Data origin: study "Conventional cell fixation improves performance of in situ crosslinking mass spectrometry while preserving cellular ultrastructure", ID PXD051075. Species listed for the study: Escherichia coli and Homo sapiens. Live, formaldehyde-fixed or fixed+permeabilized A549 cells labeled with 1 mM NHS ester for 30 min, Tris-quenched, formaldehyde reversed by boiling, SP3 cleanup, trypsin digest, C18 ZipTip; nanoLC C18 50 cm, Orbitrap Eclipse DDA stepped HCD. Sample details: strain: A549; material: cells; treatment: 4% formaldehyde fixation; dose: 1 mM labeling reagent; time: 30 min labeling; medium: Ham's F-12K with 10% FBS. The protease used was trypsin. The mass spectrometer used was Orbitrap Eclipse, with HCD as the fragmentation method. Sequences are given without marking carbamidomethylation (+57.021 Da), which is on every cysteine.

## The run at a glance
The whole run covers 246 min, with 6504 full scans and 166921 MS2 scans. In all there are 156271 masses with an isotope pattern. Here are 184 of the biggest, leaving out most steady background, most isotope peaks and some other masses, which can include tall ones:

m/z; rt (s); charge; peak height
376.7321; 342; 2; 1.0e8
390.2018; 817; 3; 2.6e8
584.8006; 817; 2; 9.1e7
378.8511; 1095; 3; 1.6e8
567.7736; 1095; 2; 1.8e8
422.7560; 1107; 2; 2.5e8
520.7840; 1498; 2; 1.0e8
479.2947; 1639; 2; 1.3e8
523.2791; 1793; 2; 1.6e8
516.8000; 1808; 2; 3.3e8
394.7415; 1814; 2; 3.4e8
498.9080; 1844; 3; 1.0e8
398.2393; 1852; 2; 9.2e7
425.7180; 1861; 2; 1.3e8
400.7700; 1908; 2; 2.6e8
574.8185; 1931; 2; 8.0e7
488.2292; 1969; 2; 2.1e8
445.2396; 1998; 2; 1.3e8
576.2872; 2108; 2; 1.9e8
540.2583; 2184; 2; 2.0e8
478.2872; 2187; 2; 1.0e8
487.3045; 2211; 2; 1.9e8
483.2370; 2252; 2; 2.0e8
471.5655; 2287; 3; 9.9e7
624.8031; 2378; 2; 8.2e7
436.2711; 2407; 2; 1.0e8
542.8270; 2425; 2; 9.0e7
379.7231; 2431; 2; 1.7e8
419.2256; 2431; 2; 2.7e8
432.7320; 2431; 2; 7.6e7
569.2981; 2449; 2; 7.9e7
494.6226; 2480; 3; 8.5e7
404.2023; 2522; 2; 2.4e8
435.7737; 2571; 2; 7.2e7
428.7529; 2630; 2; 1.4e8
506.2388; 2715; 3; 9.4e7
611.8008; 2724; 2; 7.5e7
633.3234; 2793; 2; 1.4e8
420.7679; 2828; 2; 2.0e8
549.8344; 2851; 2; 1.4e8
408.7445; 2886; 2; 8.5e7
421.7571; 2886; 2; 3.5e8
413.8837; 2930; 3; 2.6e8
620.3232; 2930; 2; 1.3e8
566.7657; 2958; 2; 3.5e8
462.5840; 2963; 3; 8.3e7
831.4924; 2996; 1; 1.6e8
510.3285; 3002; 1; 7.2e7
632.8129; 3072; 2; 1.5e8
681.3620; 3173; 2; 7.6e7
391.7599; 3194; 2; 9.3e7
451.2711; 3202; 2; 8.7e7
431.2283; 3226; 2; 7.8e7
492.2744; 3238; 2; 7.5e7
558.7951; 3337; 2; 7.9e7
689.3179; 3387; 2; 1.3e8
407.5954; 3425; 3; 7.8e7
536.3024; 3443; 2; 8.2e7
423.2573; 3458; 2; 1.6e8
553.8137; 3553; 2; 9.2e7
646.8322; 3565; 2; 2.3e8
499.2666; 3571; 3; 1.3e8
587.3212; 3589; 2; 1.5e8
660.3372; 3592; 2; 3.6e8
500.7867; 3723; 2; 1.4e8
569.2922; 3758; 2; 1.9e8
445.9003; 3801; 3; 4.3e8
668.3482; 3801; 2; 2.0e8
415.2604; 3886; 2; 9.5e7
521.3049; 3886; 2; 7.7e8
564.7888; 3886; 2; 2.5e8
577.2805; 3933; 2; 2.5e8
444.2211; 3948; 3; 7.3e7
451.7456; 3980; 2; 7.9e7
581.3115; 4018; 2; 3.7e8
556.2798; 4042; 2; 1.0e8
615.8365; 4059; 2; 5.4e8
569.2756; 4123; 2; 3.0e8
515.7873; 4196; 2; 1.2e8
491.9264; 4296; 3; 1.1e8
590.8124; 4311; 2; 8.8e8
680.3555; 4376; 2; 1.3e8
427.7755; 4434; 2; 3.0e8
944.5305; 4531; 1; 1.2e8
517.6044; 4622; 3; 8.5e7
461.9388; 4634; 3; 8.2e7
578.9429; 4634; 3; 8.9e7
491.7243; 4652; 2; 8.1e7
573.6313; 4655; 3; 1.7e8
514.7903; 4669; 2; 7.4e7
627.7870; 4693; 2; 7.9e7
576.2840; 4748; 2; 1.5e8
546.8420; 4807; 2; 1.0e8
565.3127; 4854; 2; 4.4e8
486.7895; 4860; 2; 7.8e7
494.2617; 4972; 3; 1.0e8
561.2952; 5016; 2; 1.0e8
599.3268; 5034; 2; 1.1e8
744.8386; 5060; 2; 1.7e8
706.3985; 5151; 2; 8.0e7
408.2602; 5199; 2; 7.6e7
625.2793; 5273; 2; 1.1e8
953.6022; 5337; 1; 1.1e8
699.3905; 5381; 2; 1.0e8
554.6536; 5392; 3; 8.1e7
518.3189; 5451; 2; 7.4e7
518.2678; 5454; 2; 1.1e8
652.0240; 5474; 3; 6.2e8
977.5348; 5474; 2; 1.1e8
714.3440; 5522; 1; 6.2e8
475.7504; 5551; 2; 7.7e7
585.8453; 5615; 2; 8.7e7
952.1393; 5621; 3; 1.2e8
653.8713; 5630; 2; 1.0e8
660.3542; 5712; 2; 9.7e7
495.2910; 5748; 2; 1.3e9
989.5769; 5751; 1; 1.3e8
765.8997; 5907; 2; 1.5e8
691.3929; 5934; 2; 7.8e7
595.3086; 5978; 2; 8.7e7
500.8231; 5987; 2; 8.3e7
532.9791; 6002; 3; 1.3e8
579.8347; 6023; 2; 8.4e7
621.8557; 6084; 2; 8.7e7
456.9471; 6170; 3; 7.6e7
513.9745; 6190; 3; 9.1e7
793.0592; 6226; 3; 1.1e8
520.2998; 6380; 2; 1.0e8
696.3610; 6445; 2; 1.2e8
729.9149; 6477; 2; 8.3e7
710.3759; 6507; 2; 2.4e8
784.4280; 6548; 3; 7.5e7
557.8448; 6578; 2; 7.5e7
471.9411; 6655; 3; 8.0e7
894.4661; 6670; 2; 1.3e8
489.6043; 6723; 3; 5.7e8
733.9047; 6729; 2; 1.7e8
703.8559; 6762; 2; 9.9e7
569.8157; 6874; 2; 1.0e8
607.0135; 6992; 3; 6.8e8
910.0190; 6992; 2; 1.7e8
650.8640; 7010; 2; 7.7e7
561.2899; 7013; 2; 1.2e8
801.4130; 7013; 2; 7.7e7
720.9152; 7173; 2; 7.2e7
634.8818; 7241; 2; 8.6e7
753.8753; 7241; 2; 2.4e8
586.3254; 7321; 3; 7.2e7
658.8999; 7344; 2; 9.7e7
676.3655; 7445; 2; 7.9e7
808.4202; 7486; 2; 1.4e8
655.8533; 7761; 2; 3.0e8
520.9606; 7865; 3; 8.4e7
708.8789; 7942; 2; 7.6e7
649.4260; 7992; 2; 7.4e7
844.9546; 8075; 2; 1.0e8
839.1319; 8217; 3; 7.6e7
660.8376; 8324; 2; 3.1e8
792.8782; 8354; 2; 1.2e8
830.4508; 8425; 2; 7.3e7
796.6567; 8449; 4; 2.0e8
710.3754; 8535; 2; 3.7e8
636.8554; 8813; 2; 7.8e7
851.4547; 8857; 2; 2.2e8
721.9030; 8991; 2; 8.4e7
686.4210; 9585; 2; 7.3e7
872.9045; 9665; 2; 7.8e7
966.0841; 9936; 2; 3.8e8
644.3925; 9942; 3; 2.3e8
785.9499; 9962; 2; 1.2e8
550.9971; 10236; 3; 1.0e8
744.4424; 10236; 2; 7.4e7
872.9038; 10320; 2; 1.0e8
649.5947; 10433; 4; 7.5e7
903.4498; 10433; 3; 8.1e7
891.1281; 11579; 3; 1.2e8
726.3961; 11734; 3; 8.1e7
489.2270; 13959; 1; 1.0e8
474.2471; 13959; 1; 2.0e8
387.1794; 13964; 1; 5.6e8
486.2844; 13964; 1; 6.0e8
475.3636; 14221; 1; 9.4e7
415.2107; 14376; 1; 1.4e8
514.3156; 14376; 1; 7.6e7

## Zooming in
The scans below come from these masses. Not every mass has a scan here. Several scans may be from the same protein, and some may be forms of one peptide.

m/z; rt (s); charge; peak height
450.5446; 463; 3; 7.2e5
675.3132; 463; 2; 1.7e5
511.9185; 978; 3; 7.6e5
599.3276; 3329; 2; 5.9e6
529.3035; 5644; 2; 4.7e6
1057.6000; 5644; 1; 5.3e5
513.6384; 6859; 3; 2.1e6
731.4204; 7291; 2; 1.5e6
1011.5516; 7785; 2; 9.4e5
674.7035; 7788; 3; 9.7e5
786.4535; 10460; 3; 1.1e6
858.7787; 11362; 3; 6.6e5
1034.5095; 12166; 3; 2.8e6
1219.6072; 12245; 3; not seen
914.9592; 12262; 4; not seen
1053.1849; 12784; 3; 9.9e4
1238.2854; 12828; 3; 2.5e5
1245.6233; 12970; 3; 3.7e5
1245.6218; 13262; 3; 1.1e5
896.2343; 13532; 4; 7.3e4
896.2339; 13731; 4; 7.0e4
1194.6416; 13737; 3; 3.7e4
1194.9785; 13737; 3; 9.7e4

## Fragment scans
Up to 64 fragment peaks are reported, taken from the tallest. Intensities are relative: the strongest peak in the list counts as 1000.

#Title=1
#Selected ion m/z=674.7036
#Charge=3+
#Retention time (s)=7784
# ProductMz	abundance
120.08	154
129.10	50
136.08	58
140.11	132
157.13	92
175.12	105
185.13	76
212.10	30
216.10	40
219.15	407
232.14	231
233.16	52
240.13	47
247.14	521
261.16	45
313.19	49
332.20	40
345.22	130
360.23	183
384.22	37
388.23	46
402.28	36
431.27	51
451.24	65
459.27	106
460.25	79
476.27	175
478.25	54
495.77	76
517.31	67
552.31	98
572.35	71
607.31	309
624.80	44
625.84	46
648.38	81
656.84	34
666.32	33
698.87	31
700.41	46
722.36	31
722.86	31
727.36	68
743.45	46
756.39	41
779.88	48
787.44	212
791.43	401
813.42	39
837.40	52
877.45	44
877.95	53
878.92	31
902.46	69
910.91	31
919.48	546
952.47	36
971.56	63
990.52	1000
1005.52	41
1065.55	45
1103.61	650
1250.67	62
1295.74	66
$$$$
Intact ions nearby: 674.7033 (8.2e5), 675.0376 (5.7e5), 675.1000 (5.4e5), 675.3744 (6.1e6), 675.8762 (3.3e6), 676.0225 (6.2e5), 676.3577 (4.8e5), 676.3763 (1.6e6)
Best match: ALSTDPAAPNLK(+56.03)SQLAAAAR, probability 35%
Source protein: Talin-1 (TLN1, Q9Y490), if the peptide is right
Identified fragments: a2 (157.13); y1 (175.12); b2 (185.13); internal-PAA (240.13); internal-QLA (313.19); internal-QLAA (384.22); y4 (388.23); y5 (459.27); y6 (572.35); y12++ (648.38); y7 (700.41); b8 (727.36); y8 (787.44); y18++ (919.48); y9 (971.56); y12 (1295.74)

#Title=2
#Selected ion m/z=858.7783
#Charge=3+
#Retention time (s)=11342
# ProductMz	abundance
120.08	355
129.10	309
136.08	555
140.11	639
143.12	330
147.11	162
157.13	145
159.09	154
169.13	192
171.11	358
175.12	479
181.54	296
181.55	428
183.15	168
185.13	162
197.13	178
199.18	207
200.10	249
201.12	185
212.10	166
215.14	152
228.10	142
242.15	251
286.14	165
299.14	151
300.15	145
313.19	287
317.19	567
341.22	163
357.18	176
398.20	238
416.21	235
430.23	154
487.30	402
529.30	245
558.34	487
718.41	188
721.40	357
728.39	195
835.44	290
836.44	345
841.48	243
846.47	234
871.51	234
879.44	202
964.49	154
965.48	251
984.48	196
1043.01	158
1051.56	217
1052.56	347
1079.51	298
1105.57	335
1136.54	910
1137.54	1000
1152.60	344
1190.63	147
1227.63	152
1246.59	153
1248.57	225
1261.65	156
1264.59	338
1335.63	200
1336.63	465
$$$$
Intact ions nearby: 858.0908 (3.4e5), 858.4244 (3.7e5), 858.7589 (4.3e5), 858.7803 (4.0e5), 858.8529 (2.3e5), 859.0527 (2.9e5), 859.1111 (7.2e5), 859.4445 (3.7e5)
Best match: AVSSAIAQLLGEVAQGN(+0.98)ENYAGIAAR, probability 90% / AVSSAIAQLLGEVAQGNEN(+0.98)YAGIAAR, probability 5%
The fragments leave the site open.
Source protein: Talin-1 (TLN1, Q9Y490)
Identified fragments (top candidate): immonium Y (136.08); a2 (143.12); b2 (171.11); y1 (175.12); internal-AGI (242.15); internal-GEV (286.14); internal-LGE (300.15); internal-IAQ (313.19); y3 (317.19); internal-GEVA (357.18); b5-H2O (398.20); b5 (416.21); y5 (487.30); b6 (529.30); y6 (558.34); y7 (721.40); b8 (728.39); y8 (835.44); b9 (841.48); y9 (964.49); y10 (1079.51); y11 (1136.54); y11 iso1 (1137.54); y12-H2O (1246.59); y12 (1264.59); y13 (1335.63)

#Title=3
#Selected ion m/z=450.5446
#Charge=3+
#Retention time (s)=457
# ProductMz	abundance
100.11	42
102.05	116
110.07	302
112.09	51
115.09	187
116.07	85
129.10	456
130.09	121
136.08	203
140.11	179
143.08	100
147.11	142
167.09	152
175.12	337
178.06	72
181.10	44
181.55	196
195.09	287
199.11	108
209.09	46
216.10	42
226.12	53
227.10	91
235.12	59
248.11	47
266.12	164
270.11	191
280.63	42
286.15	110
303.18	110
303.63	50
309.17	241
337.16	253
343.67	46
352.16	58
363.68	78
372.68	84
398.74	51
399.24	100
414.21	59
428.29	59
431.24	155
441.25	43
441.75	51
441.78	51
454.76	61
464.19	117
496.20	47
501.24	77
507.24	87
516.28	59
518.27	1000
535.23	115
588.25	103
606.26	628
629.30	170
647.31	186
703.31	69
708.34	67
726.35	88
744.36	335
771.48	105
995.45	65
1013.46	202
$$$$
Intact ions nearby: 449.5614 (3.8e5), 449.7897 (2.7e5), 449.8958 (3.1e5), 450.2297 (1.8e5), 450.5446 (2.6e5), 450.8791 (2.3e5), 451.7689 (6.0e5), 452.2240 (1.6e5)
Best match: AAGHPGDPESQQR, probability 99%
Source protein: Talin-1 (TLN1, Q9Y490)
Identified fragments: immonium E (102.05); immonium H (110.07); immonium R-NH3 (112.09); a2 (115.09); b2 (143.08); internal-GH-CO (167.09); y1 (175.12); internal-GH (195.09); internal-PE-CO (199.11); internal-PE-H2O (209.09); internal-SQ (216.10); internal-PE (227.10); internal-HP (235.12); internal-AGH (266.12); internal-PGD (270.11); y2-NH3 (286.15); y2 (303.18); b7++ (303.63); a4 (309.17); b4 (337.16); b8++ (352.16); y6-H2O++ (363.68); y6++ (372.68); y3-NH3 (414.21); y3 (431.24); internal-PGDPE (496.20); y4-NH3 (501.24); y9++ (507.24); y4 (518.27); b12++ (588.25); b7 (606.26); y5-H2O (629.30); y5 (647.31); b8 (703.31); y6-H2O (726.35); y6 (744.36); y9-H2O (995.45); y9 (1013.46)

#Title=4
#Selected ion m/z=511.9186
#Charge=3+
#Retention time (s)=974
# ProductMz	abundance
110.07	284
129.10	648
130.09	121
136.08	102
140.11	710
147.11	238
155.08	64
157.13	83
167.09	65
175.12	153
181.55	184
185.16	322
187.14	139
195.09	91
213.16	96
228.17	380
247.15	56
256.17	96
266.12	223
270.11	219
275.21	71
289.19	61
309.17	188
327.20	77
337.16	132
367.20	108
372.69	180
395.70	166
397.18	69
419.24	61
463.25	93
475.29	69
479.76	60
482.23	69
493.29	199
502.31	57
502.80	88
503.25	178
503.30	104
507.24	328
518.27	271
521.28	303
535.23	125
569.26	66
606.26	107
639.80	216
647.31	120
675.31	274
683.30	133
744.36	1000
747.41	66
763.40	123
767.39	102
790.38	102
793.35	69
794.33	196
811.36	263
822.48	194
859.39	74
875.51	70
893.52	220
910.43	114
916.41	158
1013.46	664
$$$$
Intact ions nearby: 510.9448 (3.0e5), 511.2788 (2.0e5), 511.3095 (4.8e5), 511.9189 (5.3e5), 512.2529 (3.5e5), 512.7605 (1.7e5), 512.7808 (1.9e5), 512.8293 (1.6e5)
Best match: K(+56.03)AAGHPGDPESQQR, probability 45% / (+56.03)-KAAGHPGDPESQQR, probability 40%
The fragments leave the site open.
Source protein: Talin-1 (TLN1, Q9Y490)
Identified fragments (top candidate): immonium H (110.07); internal-PG (155.08); a1 (157.13); internal-GH-CO (167.09); y1 (175.12); internal-GH (195.09); a2 (228.17); b2 (256.17); internal-AGH (266.12); internal-PGD (270.11); b3 (327.20); internal-AAGH (337.16); b4-NH3 (367.20); y6++ (372.69); b8++ (395.70); a5 (493.29); y9++ (507.24); y4 (518.27); b5 (521.28); y12++ (639.80); y5 (647.31); y13++ (675.31); y6 (744.36); b8 (790.38); y7 (859.39); y8 (916.41); y9 (1013.46)

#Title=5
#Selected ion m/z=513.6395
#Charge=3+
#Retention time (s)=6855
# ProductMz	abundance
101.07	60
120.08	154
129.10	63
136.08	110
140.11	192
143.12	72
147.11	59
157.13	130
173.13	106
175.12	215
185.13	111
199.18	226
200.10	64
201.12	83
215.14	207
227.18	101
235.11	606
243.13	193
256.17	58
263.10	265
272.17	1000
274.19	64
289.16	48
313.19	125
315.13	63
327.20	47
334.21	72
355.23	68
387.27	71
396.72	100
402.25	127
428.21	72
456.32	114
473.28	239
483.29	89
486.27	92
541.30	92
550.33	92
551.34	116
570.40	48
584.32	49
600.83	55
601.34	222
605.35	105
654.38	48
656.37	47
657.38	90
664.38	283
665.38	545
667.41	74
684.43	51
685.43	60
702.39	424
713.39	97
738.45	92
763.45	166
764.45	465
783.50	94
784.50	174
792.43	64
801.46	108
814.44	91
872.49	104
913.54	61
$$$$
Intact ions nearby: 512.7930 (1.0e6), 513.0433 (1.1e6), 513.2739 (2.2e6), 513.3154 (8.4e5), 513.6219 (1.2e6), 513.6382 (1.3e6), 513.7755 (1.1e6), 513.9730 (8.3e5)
Best match: LAQVAK(+56.03)AVTQALNR, probability 90%
Source protein: Talin-1 (TLN1, Q9Y490)
Identified fragments: immonium Q (101.07); a2 (157.13); y1 (175.12); b2 (185.13); y2 (289.16); b3 (313.19); internal-AK(+56.03)A (327.20); b6++ (334.21); internal-VAK(+56.03) (355.23); y3 (402.25); y4 (473.28); b5 (483.29); y5-NH3 (584.32); y5 (601.34); y11-NH3++ (605.35); b6 (667.41); y6 (702.39); b7 (738.45); y7 (801.46); y8 (872.49)

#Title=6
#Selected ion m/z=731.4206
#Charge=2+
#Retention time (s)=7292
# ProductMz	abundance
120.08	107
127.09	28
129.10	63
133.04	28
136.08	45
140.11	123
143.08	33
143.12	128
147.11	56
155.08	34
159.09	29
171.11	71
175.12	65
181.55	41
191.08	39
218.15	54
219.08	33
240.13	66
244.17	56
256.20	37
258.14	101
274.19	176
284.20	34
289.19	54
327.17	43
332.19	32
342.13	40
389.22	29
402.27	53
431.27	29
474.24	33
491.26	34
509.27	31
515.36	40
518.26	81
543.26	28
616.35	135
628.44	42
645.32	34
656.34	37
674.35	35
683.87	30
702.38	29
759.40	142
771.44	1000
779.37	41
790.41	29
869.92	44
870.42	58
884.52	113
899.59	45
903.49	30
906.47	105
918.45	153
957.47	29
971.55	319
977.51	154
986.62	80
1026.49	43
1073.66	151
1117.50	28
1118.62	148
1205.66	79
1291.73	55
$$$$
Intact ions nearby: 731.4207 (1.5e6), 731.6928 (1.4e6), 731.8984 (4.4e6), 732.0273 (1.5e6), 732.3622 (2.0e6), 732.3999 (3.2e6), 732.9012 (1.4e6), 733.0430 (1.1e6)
Best match: GISMSSSK(+56.03)LLLAAK, probability 90%
Source protein: Talin-1 (TLN1, Q9Y490)
Identified fragments: y1-H2O (129.10); a2 (143.12); y1 (147.11); b2 (171.11); y2 (218.15); b3-H2O (240.13); b3 (258.14); y3 (289.19); y4 (402.27); y5 (515.36); y6 (628.44); y8 (899.59); y9 (986.62); y10 (1073.66); y12 (1291.73)

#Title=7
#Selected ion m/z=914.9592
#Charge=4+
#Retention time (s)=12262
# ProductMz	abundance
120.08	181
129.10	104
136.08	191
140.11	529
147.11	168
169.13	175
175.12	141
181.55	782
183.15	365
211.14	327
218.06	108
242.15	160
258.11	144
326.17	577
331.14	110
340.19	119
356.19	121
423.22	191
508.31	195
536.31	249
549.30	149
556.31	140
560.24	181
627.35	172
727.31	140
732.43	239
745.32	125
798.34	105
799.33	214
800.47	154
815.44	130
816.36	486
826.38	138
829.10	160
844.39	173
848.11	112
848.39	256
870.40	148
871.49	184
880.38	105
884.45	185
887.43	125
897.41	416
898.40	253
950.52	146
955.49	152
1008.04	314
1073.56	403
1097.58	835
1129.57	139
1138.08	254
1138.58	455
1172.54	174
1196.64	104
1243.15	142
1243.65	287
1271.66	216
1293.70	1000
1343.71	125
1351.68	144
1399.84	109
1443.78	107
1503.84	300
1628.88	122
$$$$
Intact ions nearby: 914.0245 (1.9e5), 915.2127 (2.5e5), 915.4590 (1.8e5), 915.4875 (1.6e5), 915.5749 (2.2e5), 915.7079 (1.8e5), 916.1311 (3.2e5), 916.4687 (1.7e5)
Best match: TAAQK(+56.03)AQEACGPLEMDSALSVVQNLEKDLQEVK, probability 35%
Source protein: Talin-1 (TLN1, Q9Y490), if the peptide is right
Identified fragments: y1-H2O (129.10); y1 (147.11); internal-PLE (340.19); internal-QNL (356.19); b5 (556.31); b6 (627.35); y22+++ (829.10); y23+++ (848.11); y15++ (871.49); b8 (884.45); y17++ (950.52); b9 (955.49); y18++ (1008.04); y19++ (1073.56); y20-NH3++ (1129.57); y20++ (1138.08); y30+++ (1138.58); b11 (1172.54); y22++ (1243.15); y22++ iso1 (1243.65); y23++ (1271.66); y11 (1343.71); y24++ (1351.68); y14 (1628.88)

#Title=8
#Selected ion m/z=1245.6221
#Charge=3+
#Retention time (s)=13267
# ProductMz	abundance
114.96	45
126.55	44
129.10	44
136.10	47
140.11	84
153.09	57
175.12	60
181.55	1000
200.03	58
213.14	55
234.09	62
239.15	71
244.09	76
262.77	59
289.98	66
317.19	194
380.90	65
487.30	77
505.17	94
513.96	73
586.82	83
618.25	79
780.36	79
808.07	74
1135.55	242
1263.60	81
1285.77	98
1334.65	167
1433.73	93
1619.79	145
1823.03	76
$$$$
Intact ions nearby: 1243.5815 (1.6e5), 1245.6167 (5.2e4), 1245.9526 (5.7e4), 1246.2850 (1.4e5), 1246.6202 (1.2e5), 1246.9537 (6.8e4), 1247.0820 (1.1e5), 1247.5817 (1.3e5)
Best match: CTQDLGNSTK(+56.03)AVSSAIAQLLGEVAQGNENYAGIAAR as its M+1 isotope, probability 40%
Source protein: Talin-1 (TLN1, Q9Y490), if the peptide is right
Identified fragments: y1 (175.12); a2 (234.09); y3 (317.19); y5 (487.30); b4 (505.17); b5 (618.25); b15-NH3++ (780.36); y11 (1135.55); y12 (1263.60); y13 (1334.65); y14 (1433.73); y16 (1619.79)

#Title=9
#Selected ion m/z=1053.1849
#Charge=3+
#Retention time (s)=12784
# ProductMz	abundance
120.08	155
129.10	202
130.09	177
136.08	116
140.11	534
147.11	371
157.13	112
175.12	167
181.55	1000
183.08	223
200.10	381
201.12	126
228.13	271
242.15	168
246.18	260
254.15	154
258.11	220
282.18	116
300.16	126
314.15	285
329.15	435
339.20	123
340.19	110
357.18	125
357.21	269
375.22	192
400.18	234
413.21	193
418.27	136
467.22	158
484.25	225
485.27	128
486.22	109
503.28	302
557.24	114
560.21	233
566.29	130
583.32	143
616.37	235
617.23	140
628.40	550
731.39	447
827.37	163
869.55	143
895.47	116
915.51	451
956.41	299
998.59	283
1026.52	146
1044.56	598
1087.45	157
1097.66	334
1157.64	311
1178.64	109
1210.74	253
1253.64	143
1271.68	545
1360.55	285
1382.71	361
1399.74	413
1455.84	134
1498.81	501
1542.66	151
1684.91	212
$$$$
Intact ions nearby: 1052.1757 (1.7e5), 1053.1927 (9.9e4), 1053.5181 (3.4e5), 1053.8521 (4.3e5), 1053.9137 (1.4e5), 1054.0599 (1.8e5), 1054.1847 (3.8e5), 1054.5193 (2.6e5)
Best match: AQEACGPLEMDSALSVVQNLEK(+56.03)DLQEVK, probability 90%
Source protein: Talin-1 (TLN1, Q9Y490)
Identified fragments: y1-H2O (129.10); y1-NH3 (130.09); y1 (147.11); b2-NH3 (183.08); b2 (200.10); internal-LS (201.12); internal-VQ (228.13); internal-LQ (242.15); y2 (246.18); internal-QE (258.11); internal-K(+56.03)D (300.16); b3 (329.15); internal-PLE (340.19); internal-NLE (357.18); y3-H2O (357.21); y3 (375.22); b4 (400.18); y4-H2O (485.27); internal-DLQE (486.22); y4 (503.28); b5 (560.21); y5 (616.37); b6 (617.23); y6 (731.39); b8 (827.37); y7 (915.51); b9 (956.41); y8 (1044.56); b10 (1087.45); y9 (1157.64); y10 (1271.68); b13 (1360.55); y11-NH3 (1382.71); y11 (1399.74); y12 (1498.81); b15-H2O (1542.66); y14 (1684.91)

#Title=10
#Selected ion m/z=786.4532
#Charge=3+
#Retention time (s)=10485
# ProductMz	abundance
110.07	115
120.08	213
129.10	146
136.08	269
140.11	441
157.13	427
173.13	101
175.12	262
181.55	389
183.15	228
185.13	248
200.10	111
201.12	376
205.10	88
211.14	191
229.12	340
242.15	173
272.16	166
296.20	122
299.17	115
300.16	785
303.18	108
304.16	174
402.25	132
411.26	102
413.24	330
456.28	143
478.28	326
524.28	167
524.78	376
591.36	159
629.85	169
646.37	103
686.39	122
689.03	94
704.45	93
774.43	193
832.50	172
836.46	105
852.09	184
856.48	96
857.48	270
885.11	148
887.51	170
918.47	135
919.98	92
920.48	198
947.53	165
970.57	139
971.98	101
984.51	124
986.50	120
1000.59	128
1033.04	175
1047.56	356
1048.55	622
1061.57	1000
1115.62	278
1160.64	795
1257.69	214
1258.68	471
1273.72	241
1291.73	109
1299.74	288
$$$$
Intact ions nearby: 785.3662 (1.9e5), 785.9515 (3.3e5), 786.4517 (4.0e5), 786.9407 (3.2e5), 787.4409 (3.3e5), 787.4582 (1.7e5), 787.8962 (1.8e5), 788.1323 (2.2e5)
Best match: no reliable match

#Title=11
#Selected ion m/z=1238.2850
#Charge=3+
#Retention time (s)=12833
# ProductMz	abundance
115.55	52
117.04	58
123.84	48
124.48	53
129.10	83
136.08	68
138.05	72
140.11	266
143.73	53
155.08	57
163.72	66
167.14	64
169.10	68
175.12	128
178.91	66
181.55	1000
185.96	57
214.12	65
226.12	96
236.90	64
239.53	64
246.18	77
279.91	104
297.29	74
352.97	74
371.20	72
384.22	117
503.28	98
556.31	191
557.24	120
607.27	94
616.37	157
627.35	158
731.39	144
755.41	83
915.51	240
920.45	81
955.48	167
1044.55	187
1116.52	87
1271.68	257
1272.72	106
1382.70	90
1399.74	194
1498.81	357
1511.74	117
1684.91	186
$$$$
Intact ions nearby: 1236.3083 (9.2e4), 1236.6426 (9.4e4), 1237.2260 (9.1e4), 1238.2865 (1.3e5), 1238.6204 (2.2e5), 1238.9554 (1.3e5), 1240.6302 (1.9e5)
Against scan 9, the neutral mass is about 555.30 Da heavier. Recurring here: scan 9's y5, y6, y7, y8, y10, y11, y12 and y14. Moved by the same mass: scan 9's b2 to 755.41 (b7 here), b4 to 955.48 (b9 here).
Best match: TAAQK(+56.03)AQEACGPLEMDSALSVVQNLEK(+56.03)DLQEVK, probability 90%
Source protein: Talin-1 (TLN1, Q9Y490)
Identified fragments: y1-H2O (129.10); b2-H2O (155.08); b3-H2O (226.12); y2 (246.18); internal-LQE (371.20); internal-AQK(+56.03) (384.22); y4 (503.28); b5 (556.31); y5 (616.37); b6 (627.35); y6 (731.39); b7 (755.41); y7 (915.51); b9 (955.48); y8 (1044.55); y10 (1271.68); y11 (1399.74); y12 (1498.81); y14 (1684.91)

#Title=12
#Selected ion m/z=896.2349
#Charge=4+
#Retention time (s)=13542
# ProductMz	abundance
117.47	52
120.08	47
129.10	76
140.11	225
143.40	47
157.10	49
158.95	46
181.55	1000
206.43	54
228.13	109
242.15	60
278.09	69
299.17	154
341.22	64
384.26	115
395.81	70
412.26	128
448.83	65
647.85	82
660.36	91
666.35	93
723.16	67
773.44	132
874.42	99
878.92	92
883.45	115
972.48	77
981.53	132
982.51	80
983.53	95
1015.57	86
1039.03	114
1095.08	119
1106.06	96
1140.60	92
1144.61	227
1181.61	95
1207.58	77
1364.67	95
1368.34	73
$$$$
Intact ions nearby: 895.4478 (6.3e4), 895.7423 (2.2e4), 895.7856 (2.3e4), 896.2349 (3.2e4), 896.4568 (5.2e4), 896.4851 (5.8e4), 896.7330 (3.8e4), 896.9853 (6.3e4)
Best match: GVAALTSDPAVQAIVLDTASDVLDKASSLIEEAK(+56.03)K, probability 35%
Source protein: Talin-1 (TLN1, Q9Y490), if the peptide is right
Identified fragments: a2 (129.10); b2 (157.10); b3 (228.13); internal-VAA (242.15); b4 (299.17); y3-H2O (384.26); b5 (412.26); y5 (660.36); y6 (773.44); b10 (883.45); b11 (982.51); y20++ (1095.08); y21++ (1144.61); b13 (1181.61)

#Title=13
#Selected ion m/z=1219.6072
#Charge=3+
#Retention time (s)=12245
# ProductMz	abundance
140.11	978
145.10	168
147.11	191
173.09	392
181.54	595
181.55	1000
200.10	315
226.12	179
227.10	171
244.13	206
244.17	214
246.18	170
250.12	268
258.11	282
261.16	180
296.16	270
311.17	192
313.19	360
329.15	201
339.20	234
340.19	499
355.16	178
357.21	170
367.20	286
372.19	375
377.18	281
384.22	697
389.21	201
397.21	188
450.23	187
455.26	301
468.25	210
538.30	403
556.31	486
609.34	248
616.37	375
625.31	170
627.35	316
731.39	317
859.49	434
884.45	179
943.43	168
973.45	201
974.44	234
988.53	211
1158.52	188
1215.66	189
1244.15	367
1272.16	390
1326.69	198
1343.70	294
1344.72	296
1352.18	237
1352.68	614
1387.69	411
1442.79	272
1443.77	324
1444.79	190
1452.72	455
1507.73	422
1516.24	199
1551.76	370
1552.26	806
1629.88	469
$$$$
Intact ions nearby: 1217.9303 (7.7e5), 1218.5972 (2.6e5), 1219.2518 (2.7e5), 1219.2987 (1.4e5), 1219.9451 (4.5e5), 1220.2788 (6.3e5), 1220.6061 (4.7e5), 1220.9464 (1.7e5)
Best match: TAAQK(+56.03)AQEACGPLEMDSALSVVQNLEKDLQEVK, probability 40%
Source protein: Talin-1 (TLN1, Q9Y490), if the peptide is right
Identified fragments: a2 (145.10); y1 (147.11); b2 (173.09); b3-H2O (226.12); b3 (244.13); y2 (246.18); internal-AQE (329.15); internal-PLE (340.19); b4-NH3 (355.16); y3-H2O (357.21); b4 (372.19); internal-AQK(+56.03) (384.22); internal-GPLE (397.21); internal-AAQK(+56.03) (455.26); b5-H2O (538.30); b5 (556.31); b6-H2O (609.34); y5 (616.37); b6 (627.35); y6 (731.39); y7 (859.49); b8 (884.45); y8 (988.53); y10 (1215.66); y11-NH3 (1326.69); y12 (1442.79)

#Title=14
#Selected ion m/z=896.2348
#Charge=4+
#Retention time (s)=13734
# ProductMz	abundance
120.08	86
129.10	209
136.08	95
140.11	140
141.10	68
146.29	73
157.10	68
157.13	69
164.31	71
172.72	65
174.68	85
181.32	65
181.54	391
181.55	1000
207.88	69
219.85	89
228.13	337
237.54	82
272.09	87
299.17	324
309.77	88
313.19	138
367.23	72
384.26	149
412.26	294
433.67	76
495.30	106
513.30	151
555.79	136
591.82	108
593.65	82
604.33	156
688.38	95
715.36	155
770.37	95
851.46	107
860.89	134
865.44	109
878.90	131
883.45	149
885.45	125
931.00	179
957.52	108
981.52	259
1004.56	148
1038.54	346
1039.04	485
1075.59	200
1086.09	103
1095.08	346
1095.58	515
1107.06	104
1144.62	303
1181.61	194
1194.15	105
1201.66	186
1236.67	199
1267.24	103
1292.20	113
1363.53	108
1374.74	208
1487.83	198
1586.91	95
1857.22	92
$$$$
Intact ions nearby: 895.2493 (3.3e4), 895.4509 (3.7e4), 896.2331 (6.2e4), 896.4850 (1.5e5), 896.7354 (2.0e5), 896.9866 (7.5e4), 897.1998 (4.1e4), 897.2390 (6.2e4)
Best match: GVAALTSDPAVQAIVLDTASDVLDK(+56.03)ASSLIEEAKK, probability 85%
Source protein: Talin-1 (TLN1, Q9Y490)
Identified fragments: a2 (129.10); b2 (157.10); b3 (228.13); b4 (299.17); internal-QAI (313.19); a5 (384.26); b5 (412.26); b6-H2O (495.30); b6 (513.30); y5 (604.33); b8 (715.36); y15++ (851.46); b10-H2O (865.44); b10 (883.45); y9 (1004.56); y19++ (1038.54); y19++ iso1 (1039.04); y10 (1075.59); y20-H2O++ (1086.09); y20++ (1095.08); y20++ iso1 (1095.58); y21++ (1144.62); b13 (1181.61); y23++ (1236.67); y24-NH3++ (1292.20); y12 (1374.74); y13 (1487.83); y14 (1586.91)

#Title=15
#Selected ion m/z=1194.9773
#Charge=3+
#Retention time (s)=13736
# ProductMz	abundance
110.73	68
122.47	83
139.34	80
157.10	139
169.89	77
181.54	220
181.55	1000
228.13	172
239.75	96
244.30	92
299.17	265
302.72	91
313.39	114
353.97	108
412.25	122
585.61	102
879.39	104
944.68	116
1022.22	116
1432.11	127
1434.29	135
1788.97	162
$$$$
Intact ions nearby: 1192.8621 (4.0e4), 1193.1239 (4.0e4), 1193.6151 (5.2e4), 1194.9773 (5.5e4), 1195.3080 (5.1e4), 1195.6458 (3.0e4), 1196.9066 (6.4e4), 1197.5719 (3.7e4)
Best match: GVAALTSDPAVQAIVLDTASDVLDKASSLIEEAK(+56.03)K as its M+1 isotope, probability 20% / GVAALTSDPAVQAIVLDTASDVLDK(+56.03)ASSLIEEAKK as its M+1 isotope, probability 20%
The fragments leave the site open.
Source protein: Talin-1 (TLN1, Q9Y490), if the peptide is right
Identified fragments (top candidate): b2 (157.10); b3 (228.13); b4 (299.17); b5 (412.25); y27++ (1434.29); y16 (1788.97)

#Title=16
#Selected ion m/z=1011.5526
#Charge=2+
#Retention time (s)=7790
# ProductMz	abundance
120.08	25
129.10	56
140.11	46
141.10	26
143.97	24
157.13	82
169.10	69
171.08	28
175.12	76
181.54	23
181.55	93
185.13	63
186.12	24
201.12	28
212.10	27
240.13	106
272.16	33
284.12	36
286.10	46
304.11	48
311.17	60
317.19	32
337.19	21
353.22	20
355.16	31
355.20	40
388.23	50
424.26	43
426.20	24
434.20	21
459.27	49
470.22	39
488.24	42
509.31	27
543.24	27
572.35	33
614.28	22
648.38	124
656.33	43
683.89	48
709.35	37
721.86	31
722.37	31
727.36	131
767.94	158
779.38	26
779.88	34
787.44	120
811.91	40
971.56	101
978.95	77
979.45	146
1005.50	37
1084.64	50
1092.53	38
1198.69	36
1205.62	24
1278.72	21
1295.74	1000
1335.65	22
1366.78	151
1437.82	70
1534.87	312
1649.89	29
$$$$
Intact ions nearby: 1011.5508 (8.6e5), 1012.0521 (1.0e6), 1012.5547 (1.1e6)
Best match: ALSTDPAAPNLK(+56.03)SQLAAAAR, probability 90%
Source protein: Talin-1 (TLN1, Q9Y490)
Identified fragments: internal-PA-CO (141.10); a2 (157.13); internal-PA (169.10); y1 (175.12); b2 (185.13); internal-LS (201.12); internal-PN (212.10); internal-PAA (240.13); b3 (272.16); internal-DPA (284.12); internal-STD-H2O (286.10); internal-STD (304.11); y3 (317.19); internal-PAAP (337.19); internal-DPAA (355.16); b4-H2O (355.20); y4 (388.23); y5 (459.27); b5-H2O (470.22); b5 (488.24); internal-PNLK(+56.03) (509.31); y6 (572.35); y12++ (648.38); b7 (656.33); y13++ (683.89); b8-H2O (709.35); b8 (727.36); y15++ (767.94); y8 (787.44); y9 (971.56); y10 (1084.64); y11 (1198.69); y12-NH3 (1278.72); y12 (1295.74); y13 (1366.78); y14 (1437.82); y15 (1534.87); y16 (1649.89)

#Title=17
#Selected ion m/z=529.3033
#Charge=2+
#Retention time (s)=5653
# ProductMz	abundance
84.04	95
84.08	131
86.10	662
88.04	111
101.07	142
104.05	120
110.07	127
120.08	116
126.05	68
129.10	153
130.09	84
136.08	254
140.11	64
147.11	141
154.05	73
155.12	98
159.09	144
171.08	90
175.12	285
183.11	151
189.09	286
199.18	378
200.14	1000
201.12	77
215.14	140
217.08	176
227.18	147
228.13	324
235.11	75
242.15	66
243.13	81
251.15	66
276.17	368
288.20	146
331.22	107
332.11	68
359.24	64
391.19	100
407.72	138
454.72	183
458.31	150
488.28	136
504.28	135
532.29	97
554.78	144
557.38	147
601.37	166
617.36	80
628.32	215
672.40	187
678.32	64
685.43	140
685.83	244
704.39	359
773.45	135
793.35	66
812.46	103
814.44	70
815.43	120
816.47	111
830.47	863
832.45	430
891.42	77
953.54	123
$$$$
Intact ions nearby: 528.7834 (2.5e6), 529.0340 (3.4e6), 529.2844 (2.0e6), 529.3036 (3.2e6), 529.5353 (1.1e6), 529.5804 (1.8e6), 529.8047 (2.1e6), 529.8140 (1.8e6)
Best match: NLGTALAELR, probability 99%
Source protein: Talin-1 (TLN1, Q9Y490)
Identified fragments: immonium E-H2O (84.04); immonium L/I (86.10); y1 (175.12); a2 (200.14); b2 (228.13); y2 (288.20); y4 (488.28); y5 (601.37); y6 (672.40); y7 (773.45); y8-H2O (812.46); y8 (830.47)
Another precursor seems to contribute: LLQSLLDTR [z=2] - b2 (227.18); y2 (276.17); y3 (391.19); y4 (504.28); y5 (617.36); y6 (704.39); y7 (832.45)

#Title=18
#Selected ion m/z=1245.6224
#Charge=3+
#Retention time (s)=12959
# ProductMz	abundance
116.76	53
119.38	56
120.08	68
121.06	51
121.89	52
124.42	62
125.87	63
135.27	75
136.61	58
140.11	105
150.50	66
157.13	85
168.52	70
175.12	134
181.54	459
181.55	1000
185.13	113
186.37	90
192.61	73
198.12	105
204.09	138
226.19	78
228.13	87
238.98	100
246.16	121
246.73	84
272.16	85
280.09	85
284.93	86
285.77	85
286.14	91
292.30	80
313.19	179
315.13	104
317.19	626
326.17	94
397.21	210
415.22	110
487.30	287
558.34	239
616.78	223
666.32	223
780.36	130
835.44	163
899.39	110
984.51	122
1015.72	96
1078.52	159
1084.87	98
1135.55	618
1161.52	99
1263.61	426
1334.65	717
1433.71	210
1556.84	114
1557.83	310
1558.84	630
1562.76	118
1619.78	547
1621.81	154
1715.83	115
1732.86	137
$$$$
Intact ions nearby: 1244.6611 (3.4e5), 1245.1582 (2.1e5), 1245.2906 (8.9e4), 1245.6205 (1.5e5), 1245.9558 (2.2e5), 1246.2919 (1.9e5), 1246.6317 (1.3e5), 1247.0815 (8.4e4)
Best match: CTQDLGNSTK(+56.03)AVSSAIAQLLGEVAQGNENYAGIAAR as its M+1 isotope, probability 40%
Source protein: Talin-1 (TLN1, Q9Y490), if the peptide is right
Identified fragments: internal-AI-CO (157.13); y1 (175.12); internal-AI (185.13); y2 (246.16); internal-SAI (272.16); internal-DLG (286.14); internal-IAQ (313.19); y3 (317.19); y5 (487.30); y6 (558.34); b11++ (616.78); b12++ (666.32); b15-NH3++ (780.36); y8 (835.44); y10 (1078.52); y11 (1135.55); b10 (1161.52); y12 (1263.61); y13 (1334.65); y14 (1433.71); y15 (1562.76); y16 (1619.78); y17-NH3 (1715.83); y17 (1732.86)

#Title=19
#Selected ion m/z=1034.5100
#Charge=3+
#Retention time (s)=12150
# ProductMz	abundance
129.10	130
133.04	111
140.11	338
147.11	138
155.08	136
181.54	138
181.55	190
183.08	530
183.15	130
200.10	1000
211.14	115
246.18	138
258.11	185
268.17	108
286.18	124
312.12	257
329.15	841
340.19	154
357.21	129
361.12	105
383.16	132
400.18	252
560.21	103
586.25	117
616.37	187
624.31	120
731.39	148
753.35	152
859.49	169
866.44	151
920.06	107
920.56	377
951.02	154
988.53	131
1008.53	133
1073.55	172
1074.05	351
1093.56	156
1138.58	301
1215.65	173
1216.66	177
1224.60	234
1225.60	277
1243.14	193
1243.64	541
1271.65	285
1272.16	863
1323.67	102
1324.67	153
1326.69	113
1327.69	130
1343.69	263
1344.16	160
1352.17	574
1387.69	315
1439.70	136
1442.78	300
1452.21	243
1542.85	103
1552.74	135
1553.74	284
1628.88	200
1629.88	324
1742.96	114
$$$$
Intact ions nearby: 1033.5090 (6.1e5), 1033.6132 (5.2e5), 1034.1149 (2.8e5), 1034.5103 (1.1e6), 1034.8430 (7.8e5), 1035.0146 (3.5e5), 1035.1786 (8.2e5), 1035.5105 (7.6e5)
Compared with scan 9, this peptide measures about 56.02 Da lighter. The peaks in common include that scan's b2, b3, b4, b5, y1, y2, y5 and y6. Shifted by that mass: scan 9's y7 to 859.49, y8 to 988.53, y10 to 1215.65, y12 to 1442.78, y14 to 1628.88.
Best match: AQEACGPLEMDSALSVVQNLEKDLQEVK, probability 99%
Source protein: Talin-1 (TLN1, Q9Y490)
Identified fragments: y1-H2O (129.10); immonium C(cam) (133.04); y1 (147.11); b2-NH3 (183.08); b2 (200.10); y2 (246.18); internal-GPL (268.17); internal-SVV (286.18); b3-NH3 (312.12); b3 (329.15); internal-PLE (340.19); y3-H2O (357.21); internal-EAC (361.12); b4-NH3 (383.16); b4 (400.18); b5 (560.21); internal-PLEMD (586.25); y5 (616.37); y6 (731.39); y7 (859.49); y8 (988.53); y19++ (1073.55); y19++ iso1 (1074.05); y10 (1215.65); y10 iso1 (1216.66); y22++ (1243.14); y22++ iso1 (1243.64); y23++ (1271.65); y11-NH3 (1326.69); y11-NH3 iso1 (1327.69); y12 (1442.78); y14 (1628.88); y14 iso1 (1629.88)

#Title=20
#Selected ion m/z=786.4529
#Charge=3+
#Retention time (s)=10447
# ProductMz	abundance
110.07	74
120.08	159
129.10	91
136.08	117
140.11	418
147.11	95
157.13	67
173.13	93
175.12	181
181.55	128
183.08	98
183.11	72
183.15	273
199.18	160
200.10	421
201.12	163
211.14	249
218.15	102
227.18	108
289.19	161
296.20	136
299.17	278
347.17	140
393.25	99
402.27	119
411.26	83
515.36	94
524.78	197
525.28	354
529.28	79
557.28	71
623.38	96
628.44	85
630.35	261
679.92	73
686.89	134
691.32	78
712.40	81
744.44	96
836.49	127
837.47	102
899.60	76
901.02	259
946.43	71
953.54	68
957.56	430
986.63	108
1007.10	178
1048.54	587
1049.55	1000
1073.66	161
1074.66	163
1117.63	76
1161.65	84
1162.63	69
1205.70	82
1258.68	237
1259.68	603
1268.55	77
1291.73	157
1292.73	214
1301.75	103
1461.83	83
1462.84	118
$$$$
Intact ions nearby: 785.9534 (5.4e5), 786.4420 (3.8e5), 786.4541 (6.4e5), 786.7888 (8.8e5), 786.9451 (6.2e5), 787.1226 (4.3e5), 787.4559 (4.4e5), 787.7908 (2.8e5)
Relative to scan 6, the neutral mass is about 895.51 Da heavier. The peaks in common include that scan's y3, y4, y5, y6, y8, y9, y10 and y12.
Best match: AQVVSNLK(+56.03)GISMSSSK(+56.03)LLLAAK, probability 90%
Source protein: Talin-1 (TLN1, Q9Y490)
Identified fragments: y1-H2O (129.10); y1 (147.11); b2-NH3 (183.08); b2 (200.10); y2-NH3 (201.12); y2 (218.15); y3 (289.19); b3 (299.17); y4 (402.27); y5 (515.36); y6 (628.44); b7 (712.40); y8 (899.60); b9 (953.54); y9 (986.63); y10 (1073.66); y10 iso1 (1074.66); y12 (1291.73); y12 iso1 (1292.73); y14 (1461.83); y14 iso1 (1462.84)

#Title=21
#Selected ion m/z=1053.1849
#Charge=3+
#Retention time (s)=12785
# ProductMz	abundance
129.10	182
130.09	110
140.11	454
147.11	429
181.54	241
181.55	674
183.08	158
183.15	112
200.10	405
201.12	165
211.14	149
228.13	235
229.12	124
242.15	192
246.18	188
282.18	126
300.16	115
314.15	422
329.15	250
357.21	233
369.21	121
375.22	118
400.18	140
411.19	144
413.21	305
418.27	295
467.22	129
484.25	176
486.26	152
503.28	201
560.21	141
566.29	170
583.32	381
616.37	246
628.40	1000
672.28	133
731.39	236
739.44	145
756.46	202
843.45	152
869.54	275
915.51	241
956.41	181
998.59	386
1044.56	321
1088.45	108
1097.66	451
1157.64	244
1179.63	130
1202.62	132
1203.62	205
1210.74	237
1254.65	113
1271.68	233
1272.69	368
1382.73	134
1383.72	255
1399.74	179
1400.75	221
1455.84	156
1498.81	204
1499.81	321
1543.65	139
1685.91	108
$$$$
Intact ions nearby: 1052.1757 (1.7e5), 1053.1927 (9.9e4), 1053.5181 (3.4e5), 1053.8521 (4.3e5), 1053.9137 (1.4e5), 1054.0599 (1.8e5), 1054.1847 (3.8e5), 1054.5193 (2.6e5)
The same precursor as scan 9 and at about the same time. The peaks in common include that scan's y5, y6, y7, y8, y9, y10, y11 and y12.
Best match: AQEACGPLEMDSALSVVQNLEK(+56.03)DLQEVK, probability 90%
Source protein: Talin-1 (TLN1, Q9Y490)
Identified fragments: y1-H2O (129.10); y1-NH3 (130.09); y1 (147.11); b2-NH3 (183.08); b2 (200.10); y2 (246.18); b3 (329.15); y3-H2O (357.21); y3 (375.22); b4 (400.18); y4-NH3 (486.26); y4 (503.28); b5 (560.21); y5 (616.37); y6 (731.39); y7 (915.51); b9 (956.41); y8 (1044.56); y9 (1157.64); y10-NH3 (1254.65); y10 (1271.68); y11 (1399.74); y11 iso1 (1400.75); y12 (1498.81); y12 iso1 (1499.81); b15-NH3 (1543.65)

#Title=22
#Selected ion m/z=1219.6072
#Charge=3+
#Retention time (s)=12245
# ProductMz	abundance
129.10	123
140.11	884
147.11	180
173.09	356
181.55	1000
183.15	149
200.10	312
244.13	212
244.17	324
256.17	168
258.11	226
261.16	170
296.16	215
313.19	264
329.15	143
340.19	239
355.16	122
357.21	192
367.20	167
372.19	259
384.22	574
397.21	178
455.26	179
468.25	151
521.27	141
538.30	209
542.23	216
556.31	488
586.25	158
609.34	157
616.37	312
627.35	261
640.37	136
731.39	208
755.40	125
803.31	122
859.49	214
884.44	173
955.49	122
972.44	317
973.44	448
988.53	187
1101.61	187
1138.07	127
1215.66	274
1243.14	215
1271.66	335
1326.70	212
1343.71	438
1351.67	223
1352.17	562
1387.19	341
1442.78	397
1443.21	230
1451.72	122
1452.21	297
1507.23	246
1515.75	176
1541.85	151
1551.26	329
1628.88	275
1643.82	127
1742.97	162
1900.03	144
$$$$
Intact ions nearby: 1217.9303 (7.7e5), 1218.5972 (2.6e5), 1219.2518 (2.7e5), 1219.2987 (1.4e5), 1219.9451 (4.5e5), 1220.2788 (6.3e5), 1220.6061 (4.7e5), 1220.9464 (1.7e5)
Against scan 11, this peptide measures about 56.03 Da lighter. Recurring here: that scan's b5, b6, b7, b9, y5 and y6. Moved by the same mass: scan 11's y7 to 859.49, y8 to 988.53, y10 to 1215.66, y11 to 1343.71, y12 to 1442.78.
Best match: TAAQK(+56.03)AQEACGPLEMDSALSVVQNLEKDLQEVK, probability 90%
Source protein: Talin-1 (TLN1, Q9Y490)
Identified fragments: y1-H2O (129.10); y1 (147.11); b2 (173.09); internal-AQ (200.10); b3 (244.13); internal-K(+56.03)A (256.17); internal-QE (258.11); internal-QK(+56.03) (313.19); internal-AQE (329.15); internal-PLE (340.19); b4-NH3 (355.16); y3-H2O (357.21); b4 (372.19); internal-AQK(+56.03) (384.22); internal-GPLE (397.21); internal-AAQK(+56.03) (455.26); b5-H2O (538.30); b5 (556.31); internal-PLEMD (586.25); b6-H2O (609.34); y5 (616.37); b6 (627.35); y6 (731.39); b7 (755.40); y7 (859.49); b8 (884.44); b9 (955.49); y8 (988.53); y9 (1101.61); y20++ (1138.07); y10 (1215.66); y22++ (1243.14); y23++ (1271.66); y11-NH3 (1326.70); y11 (1343.71); y24++ (1351.67); y24++ iso1 (1352.17); y25++ (1387.19); y12 (1442.78); y26-NH3++ (1443.21); y26++ (1451.72); y26++ iso1 (1452.21); y27-NH3++ (1507.23); y27++ (1515.75); y13 (1541.85); y28++ (1551.26); y14 (1628.88); y17 (1900.03)

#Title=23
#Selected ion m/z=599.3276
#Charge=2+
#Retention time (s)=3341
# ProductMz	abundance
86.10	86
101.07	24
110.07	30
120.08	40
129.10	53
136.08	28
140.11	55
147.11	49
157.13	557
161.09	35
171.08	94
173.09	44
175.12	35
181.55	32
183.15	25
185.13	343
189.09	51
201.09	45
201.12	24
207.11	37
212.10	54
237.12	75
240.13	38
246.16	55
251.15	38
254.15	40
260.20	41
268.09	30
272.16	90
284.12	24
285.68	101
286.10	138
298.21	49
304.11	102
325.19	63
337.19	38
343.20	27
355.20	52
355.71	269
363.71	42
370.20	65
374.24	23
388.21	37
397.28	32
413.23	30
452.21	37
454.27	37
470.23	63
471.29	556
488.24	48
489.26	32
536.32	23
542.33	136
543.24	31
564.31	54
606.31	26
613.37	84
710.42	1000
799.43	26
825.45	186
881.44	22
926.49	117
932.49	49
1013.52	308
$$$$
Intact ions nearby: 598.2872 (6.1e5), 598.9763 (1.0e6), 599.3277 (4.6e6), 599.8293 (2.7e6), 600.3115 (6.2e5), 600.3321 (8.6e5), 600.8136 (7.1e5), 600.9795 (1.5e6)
Compared with scan 16, this peptide measures about 824.45 Da lighter. Recurring here: scan 16's b2, b3 and b5. Moved by the same mass: that scan's y9 to 147.11 (y1 here), y10 to 260.20 (y2 here), y11 to 374.24 (y3 here), y12 to 471.29 (y4 here), y13 to 542.33 (y5 here).
Best match: ALSTDPAAPNLK, probability 99%
Source protein: Talin-1 (TLN1, Q9Y490)
Identified fragments: immonium L/I (86.10); y1-H2O (129.10); y1 (147.11); a2 (157.13); internal-ST-CO (161.09); internal-ST-H2O (171.08); b2 (185.13); internal-ST (189.09); internal-LS (201.12); internal-PN (212.10); internal-PAA (240.13); b3-H2O (254.15); y2 (260.20); b3 (272.16); internal-DPA (284.12); internal-STD-H2O (286.10); internal-STD (304.11); internal-PNL (325.19); internal-PAAP (337.19); b4-H2O (355.20); y7++ (355.71); y3 (374.24); y8++ (413.23); y4-NH3 (454.27); b5-H2O (470.23); y4 (471.29); b5 (488.24); y5 (542.33); internal-PAAPNL (564.31); y6 (613.37); y7 (710.42); y8 (825.45); y9 (926.49); y10 (1013.52)

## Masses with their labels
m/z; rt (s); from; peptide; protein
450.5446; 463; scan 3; AAGHPGDPESQQR; TLN1
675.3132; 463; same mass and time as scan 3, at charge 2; AAGHPGDPESQQR; TLN1
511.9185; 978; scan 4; K(+56.03)AAGHPGDPESQQR (site uncertain); TLN1
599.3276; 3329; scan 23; ALSTDPAAPNLK; TLN1
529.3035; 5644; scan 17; NLGTALAELR; TLN1
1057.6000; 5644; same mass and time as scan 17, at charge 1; NLGTALAELR; TLN1
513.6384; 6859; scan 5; LAQVAK(+56.03)AVTQALNR; TLN1
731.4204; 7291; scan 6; GISMSSSK(+56.03)LLLAAK; TLN1
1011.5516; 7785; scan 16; ALSTDPAAPNLK(+56.03)SQLAAAAR; TLN1
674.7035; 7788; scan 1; ALSTDPAAPNLK(+56.03)SQLAAAAR (only a guess); TLN1, if the peptide is right
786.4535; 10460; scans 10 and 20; AQVVSNLK(+56.03)GISMSSSK(+56.03)LLLAAK; TLN1
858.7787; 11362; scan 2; AVSSAIAQLLGEVAQGN(+0.98)ENYAGIAAR (site uncertain); TLN1
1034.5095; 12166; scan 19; AQEACGPLEMDSALSVVQNLEKDLQEVK; TLN1
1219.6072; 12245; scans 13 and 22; TAAQK(+56.03)AQEACGPLEMDSALSVVQNLEKDLQEVK; TLN1
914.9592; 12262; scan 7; TAAQK(+56.03)AQEACGPLEMDSALSVVQNLEKDLQEVK (only a guess); TLN1, if the peptide is right
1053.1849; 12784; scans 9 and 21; AQEACGPLEMDSALSVVQNLEK(+56.03)DLQEVK; TLN1
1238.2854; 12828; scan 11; TAAQK(+56.03)AQEACGPLEMDSALSVVQNLEK(+56.03)DLQEVK; TLN1
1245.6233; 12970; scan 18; CTQDLGNSTK(+56.03)AVSSAIAQLLGEVAQGNENYAGIAAR as its M+1 isotope (only a guess); TLN1, if the peptide is right
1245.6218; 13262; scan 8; CTQDLGNSTK(+56.03)AVSSAIAQLLGEVAQGNENYAGIAAR as its M+1 isotope (only a guess); TLN1, if the peptide is right
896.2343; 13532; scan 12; GVAALTSDPAVQAIVLDTASDVLDKASSLIEEAK(+56.03)K (only a guess); TLN1, if the peptide is right
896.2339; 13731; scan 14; GVAALTSDPAVQAIVLDTASDVLDK(+56.03)ASSLIEEAKK; TLN1
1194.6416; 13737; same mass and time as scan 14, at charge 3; GVAALTSDPAVQAIVLDTASDVLDK(+56.03)ASSLIEEAKK; TLN1
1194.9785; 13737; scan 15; GVAALTSDPAVQAIVLDTASDVLDKASSLIEEAK(+56.03)K as its M+1 isotope (only a guess); TLN1, if the peptide is right

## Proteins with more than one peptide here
- Scans 2, 3, 4, 5, 6, 9, 11, 14, 16, 17, 19, 20, 21, 22 and 23: 12 peptides of Talin-1 (TLN1, Q9Y490). These scans cover residues 1026-1068, 1097-1122, 1137-1198 and 1299-1340 of its 2541 residues. Scans 1, 7, 8, 12, 13, 15 and 18 may belong here too.